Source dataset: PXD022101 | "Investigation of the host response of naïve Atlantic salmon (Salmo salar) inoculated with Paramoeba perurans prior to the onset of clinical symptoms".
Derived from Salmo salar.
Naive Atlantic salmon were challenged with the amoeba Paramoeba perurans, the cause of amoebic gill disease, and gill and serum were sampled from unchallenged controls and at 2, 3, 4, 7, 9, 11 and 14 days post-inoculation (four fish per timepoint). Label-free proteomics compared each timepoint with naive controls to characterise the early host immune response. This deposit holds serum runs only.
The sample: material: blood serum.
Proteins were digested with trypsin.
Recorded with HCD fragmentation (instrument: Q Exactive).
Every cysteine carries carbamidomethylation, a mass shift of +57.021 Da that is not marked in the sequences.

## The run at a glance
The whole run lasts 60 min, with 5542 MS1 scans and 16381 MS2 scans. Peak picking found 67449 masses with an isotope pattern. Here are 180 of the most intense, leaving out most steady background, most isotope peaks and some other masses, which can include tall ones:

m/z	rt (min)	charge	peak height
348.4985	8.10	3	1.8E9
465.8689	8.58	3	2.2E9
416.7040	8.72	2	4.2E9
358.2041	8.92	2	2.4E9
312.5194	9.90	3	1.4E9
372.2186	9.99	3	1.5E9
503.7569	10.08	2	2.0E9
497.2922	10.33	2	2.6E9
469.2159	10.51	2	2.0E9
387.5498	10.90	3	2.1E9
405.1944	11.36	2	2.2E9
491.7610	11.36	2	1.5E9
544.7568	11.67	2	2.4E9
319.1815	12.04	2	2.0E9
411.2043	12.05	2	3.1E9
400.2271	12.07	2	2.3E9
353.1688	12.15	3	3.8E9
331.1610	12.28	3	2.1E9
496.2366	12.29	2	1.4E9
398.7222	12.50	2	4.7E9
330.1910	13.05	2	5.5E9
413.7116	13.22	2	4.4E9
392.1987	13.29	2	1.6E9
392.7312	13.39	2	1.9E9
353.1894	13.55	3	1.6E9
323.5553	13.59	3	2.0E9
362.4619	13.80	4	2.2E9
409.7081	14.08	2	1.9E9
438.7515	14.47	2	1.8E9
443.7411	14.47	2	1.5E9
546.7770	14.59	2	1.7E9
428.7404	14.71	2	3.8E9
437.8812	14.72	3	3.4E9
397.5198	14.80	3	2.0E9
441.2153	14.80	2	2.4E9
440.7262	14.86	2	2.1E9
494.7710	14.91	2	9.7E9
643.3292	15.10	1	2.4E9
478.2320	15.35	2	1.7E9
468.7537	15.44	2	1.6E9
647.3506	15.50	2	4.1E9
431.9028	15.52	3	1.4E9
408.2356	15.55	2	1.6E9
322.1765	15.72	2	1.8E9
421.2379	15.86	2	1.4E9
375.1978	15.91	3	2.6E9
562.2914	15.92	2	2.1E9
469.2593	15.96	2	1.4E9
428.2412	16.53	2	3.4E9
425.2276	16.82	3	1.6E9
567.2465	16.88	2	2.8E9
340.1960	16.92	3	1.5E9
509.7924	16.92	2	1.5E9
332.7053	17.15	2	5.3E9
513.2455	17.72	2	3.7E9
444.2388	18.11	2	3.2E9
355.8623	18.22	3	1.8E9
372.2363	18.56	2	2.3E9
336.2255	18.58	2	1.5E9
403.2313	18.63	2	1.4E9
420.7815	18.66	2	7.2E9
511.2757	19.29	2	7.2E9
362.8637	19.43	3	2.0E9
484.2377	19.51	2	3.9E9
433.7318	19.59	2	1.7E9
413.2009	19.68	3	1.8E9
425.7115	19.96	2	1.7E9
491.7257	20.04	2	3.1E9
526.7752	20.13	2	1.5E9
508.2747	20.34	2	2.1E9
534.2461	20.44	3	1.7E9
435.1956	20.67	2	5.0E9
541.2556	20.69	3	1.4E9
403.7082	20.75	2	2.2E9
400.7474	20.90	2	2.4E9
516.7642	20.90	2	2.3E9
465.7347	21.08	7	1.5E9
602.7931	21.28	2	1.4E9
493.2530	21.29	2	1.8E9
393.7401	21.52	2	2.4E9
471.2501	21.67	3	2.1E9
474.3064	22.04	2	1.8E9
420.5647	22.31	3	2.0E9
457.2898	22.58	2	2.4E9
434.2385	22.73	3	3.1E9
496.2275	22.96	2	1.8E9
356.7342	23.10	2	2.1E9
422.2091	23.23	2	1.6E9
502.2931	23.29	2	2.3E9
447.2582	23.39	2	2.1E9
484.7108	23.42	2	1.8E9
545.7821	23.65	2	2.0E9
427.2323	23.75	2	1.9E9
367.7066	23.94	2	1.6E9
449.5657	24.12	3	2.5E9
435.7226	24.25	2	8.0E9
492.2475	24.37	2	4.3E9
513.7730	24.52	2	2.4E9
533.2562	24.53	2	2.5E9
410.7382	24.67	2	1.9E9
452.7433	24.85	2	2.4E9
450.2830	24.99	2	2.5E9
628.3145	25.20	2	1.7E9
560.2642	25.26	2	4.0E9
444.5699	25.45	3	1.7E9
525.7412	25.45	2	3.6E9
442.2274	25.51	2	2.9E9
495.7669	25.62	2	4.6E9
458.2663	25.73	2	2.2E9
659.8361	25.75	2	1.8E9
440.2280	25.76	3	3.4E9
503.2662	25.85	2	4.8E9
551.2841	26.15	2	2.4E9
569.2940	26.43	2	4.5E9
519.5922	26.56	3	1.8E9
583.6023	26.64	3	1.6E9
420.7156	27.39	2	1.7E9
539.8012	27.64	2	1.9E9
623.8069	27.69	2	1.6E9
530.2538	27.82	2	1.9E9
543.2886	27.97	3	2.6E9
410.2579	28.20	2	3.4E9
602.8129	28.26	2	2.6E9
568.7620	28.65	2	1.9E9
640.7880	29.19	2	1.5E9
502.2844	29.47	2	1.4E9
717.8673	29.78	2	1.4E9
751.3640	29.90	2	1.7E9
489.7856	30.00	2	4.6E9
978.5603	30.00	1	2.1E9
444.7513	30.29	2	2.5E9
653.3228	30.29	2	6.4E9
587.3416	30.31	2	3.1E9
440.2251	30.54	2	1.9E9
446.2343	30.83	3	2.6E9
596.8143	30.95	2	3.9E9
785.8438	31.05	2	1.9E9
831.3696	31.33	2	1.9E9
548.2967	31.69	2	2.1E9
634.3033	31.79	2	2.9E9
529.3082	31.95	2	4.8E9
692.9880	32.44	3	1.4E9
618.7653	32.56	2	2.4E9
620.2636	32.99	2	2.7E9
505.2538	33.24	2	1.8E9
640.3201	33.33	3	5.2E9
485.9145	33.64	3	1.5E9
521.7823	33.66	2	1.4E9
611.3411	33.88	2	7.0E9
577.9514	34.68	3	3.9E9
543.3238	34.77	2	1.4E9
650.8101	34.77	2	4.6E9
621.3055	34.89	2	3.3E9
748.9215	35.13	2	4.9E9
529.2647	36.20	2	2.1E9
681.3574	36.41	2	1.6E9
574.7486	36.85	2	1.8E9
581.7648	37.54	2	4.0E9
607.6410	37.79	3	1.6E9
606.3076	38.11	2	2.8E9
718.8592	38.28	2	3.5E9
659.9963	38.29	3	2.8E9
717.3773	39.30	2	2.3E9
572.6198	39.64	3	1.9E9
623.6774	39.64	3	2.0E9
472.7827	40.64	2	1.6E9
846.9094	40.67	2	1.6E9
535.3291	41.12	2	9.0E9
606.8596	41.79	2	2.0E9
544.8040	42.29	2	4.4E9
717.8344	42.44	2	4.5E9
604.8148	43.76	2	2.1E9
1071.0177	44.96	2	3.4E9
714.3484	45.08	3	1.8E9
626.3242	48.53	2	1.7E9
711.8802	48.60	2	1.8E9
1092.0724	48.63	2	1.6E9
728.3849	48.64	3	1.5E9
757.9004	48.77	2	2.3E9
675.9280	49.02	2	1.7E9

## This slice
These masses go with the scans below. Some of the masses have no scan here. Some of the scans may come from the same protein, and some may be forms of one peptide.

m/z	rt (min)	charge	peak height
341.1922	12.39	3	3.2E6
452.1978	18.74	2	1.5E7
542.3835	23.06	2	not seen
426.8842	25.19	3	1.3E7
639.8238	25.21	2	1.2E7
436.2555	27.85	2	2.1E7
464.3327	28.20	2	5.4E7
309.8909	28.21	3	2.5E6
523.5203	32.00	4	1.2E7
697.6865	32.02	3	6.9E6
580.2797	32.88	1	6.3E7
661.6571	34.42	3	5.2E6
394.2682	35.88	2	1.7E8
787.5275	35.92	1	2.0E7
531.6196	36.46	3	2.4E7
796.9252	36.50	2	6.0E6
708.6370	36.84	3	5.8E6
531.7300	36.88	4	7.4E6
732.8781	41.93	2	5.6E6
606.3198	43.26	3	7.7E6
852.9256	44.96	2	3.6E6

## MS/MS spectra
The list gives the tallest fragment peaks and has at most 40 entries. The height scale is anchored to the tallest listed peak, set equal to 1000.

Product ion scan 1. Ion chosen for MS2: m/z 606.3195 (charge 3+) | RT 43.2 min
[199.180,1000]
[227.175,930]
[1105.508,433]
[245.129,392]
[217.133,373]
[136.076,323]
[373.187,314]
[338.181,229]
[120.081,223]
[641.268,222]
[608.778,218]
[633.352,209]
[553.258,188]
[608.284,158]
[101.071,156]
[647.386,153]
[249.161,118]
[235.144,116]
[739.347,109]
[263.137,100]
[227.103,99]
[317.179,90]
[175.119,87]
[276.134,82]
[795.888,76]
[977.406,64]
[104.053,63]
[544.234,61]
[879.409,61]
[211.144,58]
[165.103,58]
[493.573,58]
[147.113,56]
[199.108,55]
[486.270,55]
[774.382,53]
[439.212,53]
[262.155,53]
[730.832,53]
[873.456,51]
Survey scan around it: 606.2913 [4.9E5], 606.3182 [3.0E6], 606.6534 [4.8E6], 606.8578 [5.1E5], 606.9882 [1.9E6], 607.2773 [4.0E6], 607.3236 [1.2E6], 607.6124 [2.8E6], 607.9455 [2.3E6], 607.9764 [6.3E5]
Peptide call: LLLPFQPEMDGCIRK [90%]
Fragment annotation: y1 at 147.113, y5 at 633.352, y5²⁺ at 317.179, y7 at 879.409, y9 at 1105.508, y9²⁺ at 553.258, y12²⁺ at 739.347, y13²⁺ at 795.888, b2 at 227.175, y10-H2O²⁺ at 608.284, y10-NH3²⁺ at 608.778, y12-NH3²⁺ at 730.832, a2 at 199.180, internal PE-CO at 199.108, internal LP at 211.144, internal PF-CO at 217.133, internal PE at 227.103, internal PF at 245.129, internal FQ at 276.134, internal PFQ at 373.187, internal LPFQ at 486.270, immonium Q at 101.071, immonium M at 104.053, immonium F at 120.081

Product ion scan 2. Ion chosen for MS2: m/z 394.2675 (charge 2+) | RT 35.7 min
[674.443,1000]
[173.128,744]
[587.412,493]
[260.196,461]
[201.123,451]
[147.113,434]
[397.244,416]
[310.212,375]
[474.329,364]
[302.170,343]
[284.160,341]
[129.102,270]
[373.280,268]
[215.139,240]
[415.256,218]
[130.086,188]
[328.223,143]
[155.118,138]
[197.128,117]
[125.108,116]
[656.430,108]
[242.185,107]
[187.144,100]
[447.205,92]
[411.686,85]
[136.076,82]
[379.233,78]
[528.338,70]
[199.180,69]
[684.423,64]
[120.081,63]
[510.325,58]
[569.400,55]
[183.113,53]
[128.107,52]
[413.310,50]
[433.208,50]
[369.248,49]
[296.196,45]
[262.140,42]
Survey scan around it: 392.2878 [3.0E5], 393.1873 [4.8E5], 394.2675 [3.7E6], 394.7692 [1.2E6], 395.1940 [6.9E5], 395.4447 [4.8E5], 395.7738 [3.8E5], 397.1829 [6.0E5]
Peptide call: LSLTLLK [99%]
Fragment annotation: y1 at 147.113, y2 at 260.196, y3 at 373.280, y4 at 474.329, y5 at 587.412, y6 at 674.443, b2 at 201.123, b4 at 415.256, b5 at 528.338, y1-H2O at 129.102, y1-NH3 at 130.086, y2-H2O at 242.185, y5-H2O at 569.400, y6-H2O at 656.430, b2-H2O at 183.113, b3-H2O at 296.196, b4-H2O at 397.244, b5-H2O at 510.325, a2 at 173.128, internal LT-CO at 187.144, internal LT-H2O at 197.128, internal LT at 215.139, internal SLT-H2O at 284.160, internal SLT at 302.170, internal LTL-H2O at 310.212, internal LTL at 328.223

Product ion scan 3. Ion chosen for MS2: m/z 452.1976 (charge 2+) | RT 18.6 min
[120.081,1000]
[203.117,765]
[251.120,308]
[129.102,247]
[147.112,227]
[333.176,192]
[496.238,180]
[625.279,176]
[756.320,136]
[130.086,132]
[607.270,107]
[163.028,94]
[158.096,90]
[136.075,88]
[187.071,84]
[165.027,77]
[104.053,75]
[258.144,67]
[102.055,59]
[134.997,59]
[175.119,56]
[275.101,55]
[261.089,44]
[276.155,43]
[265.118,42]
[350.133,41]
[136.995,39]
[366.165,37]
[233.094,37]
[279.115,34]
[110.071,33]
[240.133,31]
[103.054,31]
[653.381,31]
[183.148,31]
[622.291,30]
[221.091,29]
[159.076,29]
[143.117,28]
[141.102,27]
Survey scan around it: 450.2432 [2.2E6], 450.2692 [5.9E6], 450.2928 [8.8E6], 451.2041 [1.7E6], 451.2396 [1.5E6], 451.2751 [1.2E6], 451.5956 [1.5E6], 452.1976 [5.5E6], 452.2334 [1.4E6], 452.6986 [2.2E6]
Peptide call: FMEYGEK [99%]
Fragment annotation: y1 at 147.112, y2 at 276.155, y3 at 333.176, y4 at 496.238, y5 at 625.279, y6 at 756.320, b2 at 279.115, y1-H2O at 129.102, y1-NH3 at 130.086, y2-H2O at 258.144, y5-H2O at 607.270, a2 at 251.120, internal GE-CO at 159.076, internal GE at 187.071, internal YG at 221.091, internal ME-CO at 233.094, internal ME at 261.089, internal EYG at 350.133, immonium E at 102.055, immonium M at 104.053, immonium F at 120.081, immonium Y at 136.075

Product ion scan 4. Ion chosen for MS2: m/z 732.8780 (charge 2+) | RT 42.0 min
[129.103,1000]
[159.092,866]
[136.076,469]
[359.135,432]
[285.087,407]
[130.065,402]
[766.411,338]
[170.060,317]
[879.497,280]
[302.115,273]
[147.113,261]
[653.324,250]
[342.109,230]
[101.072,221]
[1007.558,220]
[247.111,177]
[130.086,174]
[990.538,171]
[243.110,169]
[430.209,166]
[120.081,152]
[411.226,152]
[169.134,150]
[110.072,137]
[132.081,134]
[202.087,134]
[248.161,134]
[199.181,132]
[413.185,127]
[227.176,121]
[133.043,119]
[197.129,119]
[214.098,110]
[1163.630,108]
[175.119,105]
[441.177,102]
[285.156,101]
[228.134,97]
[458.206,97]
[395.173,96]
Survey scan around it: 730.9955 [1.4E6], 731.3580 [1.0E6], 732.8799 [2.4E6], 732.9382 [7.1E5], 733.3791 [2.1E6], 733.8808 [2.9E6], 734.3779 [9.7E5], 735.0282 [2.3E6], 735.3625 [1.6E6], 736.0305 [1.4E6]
Peptide call: WDGVQILNQYTK [99%]
Fragment annotation: y1 at 147.113, y2 at 248.161, y3 at 411.226, y5 at 653.324, y6 at 766.411, y7 at 879.497, y8 at 1007.558, y10 at 1163.630, b2 at 302.115, b3 at 359.135, b4 at 458.206, y1-H2O at 129.103, y1-NH3 at 130.086, y8-NH3 at 990.538, a4 at 430.209, internal IL-CO at 199.181, internal IL at 227.176, internal VQ at 228.134, internal NQ at 243.110, internal GVQ at 285.156, immonium Q at 101.072, immonium Y at 136.076, immonium W at 159.092

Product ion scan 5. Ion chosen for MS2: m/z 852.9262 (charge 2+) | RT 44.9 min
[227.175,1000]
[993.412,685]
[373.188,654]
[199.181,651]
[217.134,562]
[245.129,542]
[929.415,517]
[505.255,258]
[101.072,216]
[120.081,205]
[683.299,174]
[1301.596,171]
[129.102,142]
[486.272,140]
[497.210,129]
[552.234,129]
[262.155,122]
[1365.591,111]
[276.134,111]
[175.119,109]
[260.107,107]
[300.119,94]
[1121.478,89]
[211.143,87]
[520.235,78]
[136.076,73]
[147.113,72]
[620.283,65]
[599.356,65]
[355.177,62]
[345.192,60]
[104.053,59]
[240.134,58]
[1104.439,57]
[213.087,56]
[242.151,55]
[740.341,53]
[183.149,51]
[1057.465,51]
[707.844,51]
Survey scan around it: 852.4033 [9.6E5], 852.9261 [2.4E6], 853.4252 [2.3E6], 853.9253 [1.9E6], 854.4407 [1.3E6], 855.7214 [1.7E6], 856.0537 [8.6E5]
Relative to scan 1, the neutral mass is about 112.10 Da lighter. The peaks in common include scan 1's b2. Shifted by that mass, divided by the ion's charge: that scan's y9 to 993.412 (y8 here), y9²⁺ to 497.210 (y8²⁺ here), y12²⁺ to 683.299 (y11²⁺ here).
Peptide call: LLLPFQPEM(ox)DGCIR [99%]
Fragment annotation: y1 at 175.119, y4 at 505.255, y5 at 620.283, y8 at 993.412, y8²⁺ at 497.210, y9 at 1121.478, y11 at 1365.591, y11²⁺ at 683.299, b2 at 227.175, y8-CH4SO at 929.415, y9-NH3 at 1104.439, y9-H2O²⁺ at 552.234, y11-CH4SO at 1301.596, a2 at 199.181, internal LP-CO at 183.149, internal LP at 211.143, internal PF-CO at 217.134, internal PF at 245.129, internal FQ at 276.134, internal PFQ at 373.188, internal LPFQ at 486.272, immonium Q at 101.072, immonium M at 104.053, immonium F at 120.081

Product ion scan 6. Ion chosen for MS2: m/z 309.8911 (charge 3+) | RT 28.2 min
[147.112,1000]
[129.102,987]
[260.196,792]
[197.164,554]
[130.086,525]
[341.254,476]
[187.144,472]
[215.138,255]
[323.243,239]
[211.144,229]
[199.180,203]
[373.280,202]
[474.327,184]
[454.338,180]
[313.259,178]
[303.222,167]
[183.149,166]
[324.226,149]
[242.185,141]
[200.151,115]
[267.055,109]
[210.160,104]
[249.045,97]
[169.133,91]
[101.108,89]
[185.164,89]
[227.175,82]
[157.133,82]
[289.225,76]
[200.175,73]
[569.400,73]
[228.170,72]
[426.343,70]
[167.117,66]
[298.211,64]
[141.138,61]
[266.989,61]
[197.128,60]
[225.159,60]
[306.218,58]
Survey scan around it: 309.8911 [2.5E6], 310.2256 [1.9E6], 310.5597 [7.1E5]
Peptide call: KVILTILK [99%]
Fragment annotation: y1 at 147.112, y2 at 260.196, y3 at 373.280, y3²⁺ at 187.144, y4 at 474.327, b2 at 228.170, b3 at 341.254, b4 at 454.338, y1-H2O at 129.102, y1-NH3 at 130.086, y2-H2O at 242.185, y5-H2O at 569.400, b2-H2O at 210.160, b2-NH3 at 211.144, b3-H2O at 323.243, b3-NH3 at 324.226, a1 at 101.108, a2 at 200.175, a3 at 313.259, a4 at 426.343, internal LT-H2O at 197.128, internal IL-CO at 199.180, internal LT at 215.138, internal IL at 227.175

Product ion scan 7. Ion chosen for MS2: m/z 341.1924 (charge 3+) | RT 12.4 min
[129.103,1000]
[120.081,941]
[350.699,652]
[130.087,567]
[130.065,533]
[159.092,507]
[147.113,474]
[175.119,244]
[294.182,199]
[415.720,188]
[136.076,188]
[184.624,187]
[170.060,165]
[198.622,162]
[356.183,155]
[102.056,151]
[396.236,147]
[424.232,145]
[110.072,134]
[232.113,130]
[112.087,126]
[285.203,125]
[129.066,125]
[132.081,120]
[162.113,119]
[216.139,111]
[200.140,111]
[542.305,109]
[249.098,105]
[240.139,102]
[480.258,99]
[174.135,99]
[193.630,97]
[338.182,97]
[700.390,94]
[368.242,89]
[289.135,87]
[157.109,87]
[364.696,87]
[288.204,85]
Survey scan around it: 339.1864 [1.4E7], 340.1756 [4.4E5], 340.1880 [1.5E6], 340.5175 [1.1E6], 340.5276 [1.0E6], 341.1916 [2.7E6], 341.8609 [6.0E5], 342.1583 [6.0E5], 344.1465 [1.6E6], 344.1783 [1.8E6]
Peptide call: RKEQWFK [90%]
Fragment annotation: y1 at 147.113, y2 at 294.182, y3 at 480.258, b2 at 285.203, b4 at 542.305, b5²⁺ at 364.696, y1-H2O at 129.103, y1-NH3 at 130.087, y6-H2O²⁺ at 424.232, b3-H2O at 396.236, b3-H2O²⁺ at 198.622, b5-NH3²⁺ at 356.183, immonium E at 102.056, immonium R-NH3 at 112.087, immonium F at 120.081, immonium W at 159.092

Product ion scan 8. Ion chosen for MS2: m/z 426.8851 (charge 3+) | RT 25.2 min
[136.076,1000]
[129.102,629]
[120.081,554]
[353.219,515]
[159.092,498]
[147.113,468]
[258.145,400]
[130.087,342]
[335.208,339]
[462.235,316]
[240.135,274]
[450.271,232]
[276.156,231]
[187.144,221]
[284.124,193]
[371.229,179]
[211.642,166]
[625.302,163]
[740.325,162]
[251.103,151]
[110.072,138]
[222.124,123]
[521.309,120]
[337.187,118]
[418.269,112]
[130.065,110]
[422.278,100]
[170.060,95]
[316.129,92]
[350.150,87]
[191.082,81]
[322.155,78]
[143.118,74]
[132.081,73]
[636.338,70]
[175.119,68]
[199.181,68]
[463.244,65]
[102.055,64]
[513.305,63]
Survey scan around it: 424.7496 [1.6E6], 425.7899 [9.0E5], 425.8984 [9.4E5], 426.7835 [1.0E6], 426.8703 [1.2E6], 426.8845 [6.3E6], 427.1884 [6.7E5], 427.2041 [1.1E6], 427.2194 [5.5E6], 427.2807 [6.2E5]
Peptide call: EKLPADYWEK [99%]
Fragment annotation: y1 at 147.113, y2 at 276.156, y3 at 462.235, y4 at 625.302, y5 at 740.325, b2 at 258.145, b3 at 371.229, y1-H2O at 129.102, y1-NH3 at 130.087, b2-H2O at 240.135, b3-H2O at 353.219, b4-H2O at 450.271, b5-H2O at 521.309, b6-H2O at 636.338, a1 at 102.055, internal PAD at 284.124, internal WE at 316.129, internal YW-CO at 322.155, internal YW at 350.150, immonium Y at 136.076, immonium W at 159.092

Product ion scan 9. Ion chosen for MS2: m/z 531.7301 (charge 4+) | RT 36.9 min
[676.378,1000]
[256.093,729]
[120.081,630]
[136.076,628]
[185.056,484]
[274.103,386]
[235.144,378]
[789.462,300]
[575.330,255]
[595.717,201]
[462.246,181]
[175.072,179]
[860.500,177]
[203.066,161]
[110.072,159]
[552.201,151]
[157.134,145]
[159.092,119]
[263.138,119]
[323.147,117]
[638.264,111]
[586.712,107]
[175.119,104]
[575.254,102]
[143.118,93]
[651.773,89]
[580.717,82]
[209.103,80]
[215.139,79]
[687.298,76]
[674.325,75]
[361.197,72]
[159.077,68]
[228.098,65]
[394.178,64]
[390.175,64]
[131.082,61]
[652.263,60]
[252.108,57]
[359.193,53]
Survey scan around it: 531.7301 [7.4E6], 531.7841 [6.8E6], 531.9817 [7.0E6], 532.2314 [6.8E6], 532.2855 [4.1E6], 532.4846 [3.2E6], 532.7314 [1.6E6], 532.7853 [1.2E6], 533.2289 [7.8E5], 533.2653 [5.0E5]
Peptide call: YVASGDSAAAGDSLFVANHAY plus a calcium ion in place of two protons (+37.947 Da), site not determined [40%]; or something else [60%]
Fragment annotation: y3 at 390.175, y5 at 575.254, y6 at 674.325, y12²⁺ at 651.773, y13²⁺ at 687.298, b2 at 263.138, a2 at 235.144, internal DSA-H2O at 256.093, internal DSA at 274.103, internal ANH at 323.147, immonium H at 110.072, immonium F at 120.081, immonium Y at 136.076

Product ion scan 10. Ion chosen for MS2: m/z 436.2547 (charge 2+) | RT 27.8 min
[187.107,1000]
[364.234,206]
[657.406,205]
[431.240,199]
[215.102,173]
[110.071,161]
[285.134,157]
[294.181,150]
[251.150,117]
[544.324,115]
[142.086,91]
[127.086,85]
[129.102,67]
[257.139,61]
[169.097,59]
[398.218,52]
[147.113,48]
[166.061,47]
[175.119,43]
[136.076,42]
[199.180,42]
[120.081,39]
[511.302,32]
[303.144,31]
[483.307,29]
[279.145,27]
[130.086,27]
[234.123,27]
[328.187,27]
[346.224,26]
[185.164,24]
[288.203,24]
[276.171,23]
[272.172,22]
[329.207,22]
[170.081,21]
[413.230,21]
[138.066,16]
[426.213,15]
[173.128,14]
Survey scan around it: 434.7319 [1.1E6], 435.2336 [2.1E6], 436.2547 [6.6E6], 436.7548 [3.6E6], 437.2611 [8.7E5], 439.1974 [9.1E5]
Peptide call: DVIIHFK [99%]
Fragment annotation: y1 at 147.113, y2 at 294.181, y3 at 431.240, y4 at 544.324, y5 at 657.406, y5²⁺ at 329.207, b2 at 215.102, b3 at 328.187, y1-H2O at 129.102, y1-NH3 at 130.086, y2-H2O at 276.171, y3-H2O at 413.230, a2 at 187.107, internal IH at 251.150, internal HF-CO at 257.139, internal HF at 285.134, internal IIH at 364.234, internal IHF at 398.218, internal IIHF at 511.302, immonium H at 110.071, immonium F at 120.081

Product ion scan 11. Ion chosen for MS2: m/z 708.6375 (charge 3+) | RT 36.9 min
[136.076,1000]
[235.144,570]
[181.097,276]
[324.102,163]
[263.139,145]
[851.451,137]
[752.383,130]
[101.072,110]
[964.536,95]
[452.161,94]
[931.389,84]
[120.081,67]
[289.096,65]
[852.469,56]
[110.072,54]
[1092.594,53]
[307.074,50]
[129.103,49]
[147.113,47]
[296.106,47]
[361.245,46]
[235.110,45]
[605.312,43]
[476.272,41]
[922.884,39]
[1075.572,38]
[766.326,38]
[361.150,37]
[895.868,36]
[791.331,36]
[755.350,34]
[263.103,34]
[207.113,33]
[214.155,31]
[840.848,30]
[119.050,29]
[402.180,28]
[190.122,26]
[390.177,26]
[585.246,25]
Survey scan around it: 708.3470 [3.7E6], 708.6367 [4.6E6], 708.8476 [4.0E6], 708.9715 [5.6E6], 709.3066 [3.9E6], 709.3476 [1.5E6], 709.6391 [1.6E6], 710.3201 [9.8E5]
Peptide call: YVASGDSAAAGDSLFVANHAY plus a calcium ion in place of two protons (+37.947 Da), site not determined [35%]; or something else [65%]
Fragment annotation: y3 at 390.177, y15²⁺ at 766.326, y18²⁺ at 895.868, y19²⁺ at 931.389, b2 at 263.139, y2-H2O at 235.110, a2 at 235.144, immonium H at 110.072, immonium F at 120.081, immonium Y at 136.076

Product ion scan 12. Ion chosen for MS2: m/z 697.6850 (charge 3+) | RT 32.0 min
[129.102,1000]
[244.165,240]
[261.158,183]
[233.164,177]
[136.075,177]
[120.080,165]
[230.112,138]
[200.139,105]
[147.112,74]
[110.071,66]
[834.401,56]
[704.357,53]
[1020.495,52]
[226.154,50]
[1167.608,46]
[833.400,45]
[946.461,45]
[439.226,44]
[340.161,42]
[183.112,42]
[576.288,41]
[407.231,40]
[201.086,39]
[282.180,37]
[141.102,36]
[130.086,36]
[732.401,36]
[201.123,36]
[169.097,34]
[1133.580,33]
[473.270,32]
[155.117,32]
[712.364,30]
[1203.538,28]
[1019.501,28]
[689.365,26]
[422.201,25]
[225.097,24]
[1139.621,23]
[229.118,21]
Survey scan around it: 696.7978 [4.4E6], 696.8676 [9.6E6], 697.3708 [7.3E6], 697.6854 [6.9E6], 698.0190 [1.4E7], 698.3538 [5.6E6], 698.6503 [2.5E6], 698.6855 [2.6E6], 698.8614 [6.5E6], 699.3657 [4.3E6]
Peptide call: AKPAGNVHLTCMVTGFYPK [90%]
Fragment annotation: y1 at 147.112, y2 at 244.165, y3 at 407.231, y6 at 712.364, y10 at 1203.538, y17²⁺ at 946.461, b2 at 200.139, y1-H2O at 129.102, y1-NH3 at 130.086, y2-H2O at 226.154, b2-NH3 at 183.112, b16-NH3²⁺ at 834.401, internal PAGN at 340.161, internal PAGNV at 439.226, internal PAGNVH at 576.288, immonium H at 110.071, immonium F at 120.080, immonium Y at 136.075
Another precursor seems to contribute: LFLSVEGSSPTQK (2+), giving b2 at 261.158, y4 at 473.270, y7 at 704.357, y8 at 833.400, y10 at 1019.501

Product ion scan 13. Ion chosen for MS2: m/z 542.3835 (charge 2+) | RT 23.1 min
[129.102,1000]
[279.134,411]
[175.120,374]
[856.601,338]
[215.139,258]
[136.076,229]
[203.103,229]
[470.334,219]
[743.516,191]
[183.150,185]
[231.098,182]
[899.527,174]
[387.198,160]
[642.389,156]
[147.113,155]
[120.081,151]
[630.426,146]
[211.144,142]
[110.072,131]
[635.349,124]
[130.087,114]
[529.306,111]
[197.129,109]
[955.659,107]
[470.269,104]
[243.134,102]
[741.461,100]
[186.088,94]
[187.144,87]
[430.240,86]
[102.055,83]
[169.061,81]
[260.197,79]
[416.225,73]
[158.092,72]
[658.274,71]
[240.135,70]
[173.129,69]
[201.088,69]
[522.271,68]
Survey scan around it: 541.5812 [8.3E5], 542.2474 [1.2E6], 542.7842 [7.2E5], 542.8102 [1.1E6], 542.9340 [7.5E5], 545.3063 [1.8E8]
Peptide call: KVILTILKR [99%]
Fragment annotation: y1 at 175.120, y5 at 630.426, y6 at 743.516, y7 at 856.601, y1-NH3 at 158.092, b2-NH3 at 211.144

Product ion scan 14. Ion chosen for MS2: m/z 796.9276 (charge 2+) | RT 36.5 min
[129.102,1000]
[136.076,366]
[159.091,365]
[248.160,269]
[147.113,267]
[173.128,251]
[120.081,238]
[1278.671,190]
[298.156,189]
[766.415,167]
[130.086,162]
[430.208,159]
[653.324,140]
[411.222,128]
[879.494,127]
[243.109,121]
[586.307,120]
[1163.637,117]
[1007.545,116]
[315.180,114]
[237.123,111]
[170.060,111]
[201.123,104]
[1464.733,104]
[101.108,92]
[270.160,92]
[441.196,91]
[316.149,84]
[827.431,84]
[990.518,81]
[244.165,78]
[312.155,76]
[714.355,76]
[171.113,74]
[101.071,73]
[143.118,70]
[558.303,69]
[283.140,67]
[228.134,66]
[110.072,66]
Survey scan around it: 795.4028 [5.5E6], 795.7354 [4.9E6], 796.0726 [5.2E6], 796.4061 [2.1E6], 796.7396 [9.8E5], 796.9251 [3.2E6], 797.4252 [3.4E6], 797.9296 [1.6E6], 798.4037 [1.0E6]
Relative to scan 4, the neutral mass is about 128.10 Da heavier. Recurring here: that scan's y1, y2, y3, y5, y6, y7, y8 and y10. Shifted by that mass: that scan's b2 to 430.208 (b3 here), b4 to 586.307 (b5 here).
Peptide call: KWDGVQILNQYTK [99%]
Fragment annotation: y1 at 147.113, y2 at 248.160, y3 at 411.222, y5 at 653.324, y6 at 766.415, y7 at 879.494, y8 at 1007.545, y10 at 1163.637, y11 at 1278.671, y12 at 1464.733, b2 at 315.180, b3 at 430.208, b5 at 586.307, b6 at 714.355, b7 at 827.431, y1-H2O at 129.102, y1-NH3 at 130.086, y8-NH3 at 990.518, b2-NH3 at 298.156, a1 at 101.108, a5 at 558.303, internal VQ at 228.134, internal NQ at 243.109, immonium Q at 101.071, immonium Y at 136.076, immonium W at 159.091

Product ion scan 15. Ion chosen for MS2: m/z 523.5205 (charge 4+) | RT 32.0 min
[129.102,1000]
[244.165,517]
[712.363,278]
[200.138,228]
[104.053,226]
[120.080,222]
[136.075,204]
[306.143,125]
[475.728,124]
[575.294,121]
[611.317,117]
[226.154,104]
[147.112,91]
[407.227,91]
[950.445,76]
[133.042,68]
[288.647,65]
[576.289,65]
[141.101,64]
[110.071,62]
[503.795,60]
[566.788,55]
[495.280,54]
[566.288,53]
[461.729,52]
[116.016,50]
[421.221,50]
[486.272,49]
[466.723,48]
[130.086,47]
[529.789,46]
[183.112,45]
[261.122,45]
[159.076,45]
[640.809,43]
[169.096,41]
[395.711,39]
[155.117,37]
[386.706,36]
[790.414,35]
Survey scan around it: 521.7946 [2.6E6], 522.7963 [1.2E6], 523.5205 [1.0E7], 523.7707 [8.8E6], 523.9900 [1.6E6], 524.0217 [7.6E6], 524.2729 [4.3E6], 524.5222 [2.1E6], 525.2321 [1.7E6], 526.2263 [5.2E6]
Same neutral mass as scan 12, in a different charge state and at about the same time. Recurring here: that scan's b2, y1, y2, y3 and y6.
Peptide call: AKPAGNVHLTCMVTGFYPK [99%]
Fragment annotation: y1 at 147.112, y2 at 244.165, y3 at 407.227, y5 at 611.317, y6 at 712.363, b2 at 200.138, b10²⁺ at 495.280, b11²⁺ at 575.294, b12²⁺ at 640.809, y1-H2O at 129.102, y1-NH3 at 130.086, y2-H2O at 226.154, b2-NH3 at 183.112, b10-H2O²⁺ at 486.272, b11-H2O²⁺ at 566.288, internal PA-CO at 141.101, internal TG at 159.076, internal PA at 169.096, internal YP at 261.122, internal TGF at 306.143, internal PAGNVH at 576.289, immonium M at 104.053, immonium H at 110.071, immonium F at 120.080, immonium C(cam) at 133.042, immonium Y at 136.075, b11-H2O²⁺ 13C at 566.788

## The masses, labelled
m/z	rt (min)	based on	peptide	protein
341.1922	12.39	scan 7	RKEQWFK	Sasa-ZBA
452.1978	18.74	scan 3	FMEYGEK	Sasa-ZBA
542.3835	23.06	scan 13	KVILTILKR	shbg
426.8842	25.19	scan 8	EKLPADYWEK	Sasa-ZBA
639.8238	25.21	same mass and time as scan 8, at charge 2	EKLPADYWEK	Sasa-ZBA
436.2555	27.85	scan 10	DVIIHFK	Sasa-ZBA
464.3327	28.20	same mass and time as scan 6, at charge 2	KVILTILK	shbg
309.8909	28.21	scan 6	KVILTILK	shbg
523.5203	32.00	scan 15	AKPAGNVHLTCMVTGFYPK	Sasa-ZBA
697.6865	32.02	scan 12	AKPAGNVHLTCMVTGFYPK	Sasa-ZBA
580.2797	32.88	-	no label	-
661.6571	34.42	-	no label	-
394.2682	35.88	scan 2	LSLTLLK	shbg
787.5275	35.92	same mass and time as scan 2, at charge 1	LSLTLLK	shbg
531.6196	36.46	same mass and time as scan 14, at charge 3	KWDGVQILNQYTK	Sasa-ZBA
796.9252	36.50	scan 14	KWDGVQILNQYTK	Sasa-ZBA
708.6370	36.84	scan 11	YVASGDSAAAGDSLFVANHAY, carrying a calcium ion in place of two protons (+37.947 Da) at an undetermined site (only a guess)	Fructose-bisphosphate aldolase A (B5DGM7), if the peptide is right
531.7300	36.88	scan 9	YVASGDSAAAGDSLFVANHAY with a calcium ion in place of two protons (+37.947 Da) (unlocalised) (only a guess)	Fructose-bisphosphate aldolase A (B5DGM7), if the peptide is right
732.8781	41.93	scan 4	WDGVQILNQYTK	Sasa-ZBA
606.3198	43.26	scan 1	LLLPFQPEMDGCIRK	shbg
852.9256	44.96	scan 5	LLLPFQPEM(ox)DGCIR	shbg

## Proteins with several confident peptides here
- Scans 1, 2, 5, 6 and 13: 5 peptides of Sex hormone-binding globulin (shbg, A0A1S3N6W1). These scans cover residues 181-195, 287-295 and 306-312 of its 397 residues.
- Scans 3, 4, 7, 8, 10, 12, 14 and 15: 7 peptides of MHC class I antigen (Sasa-ZBA, D0UGE1). These scans cover residues 75-84, 91-97, 172-184, 198-204 and 222-247 of its 346 residues.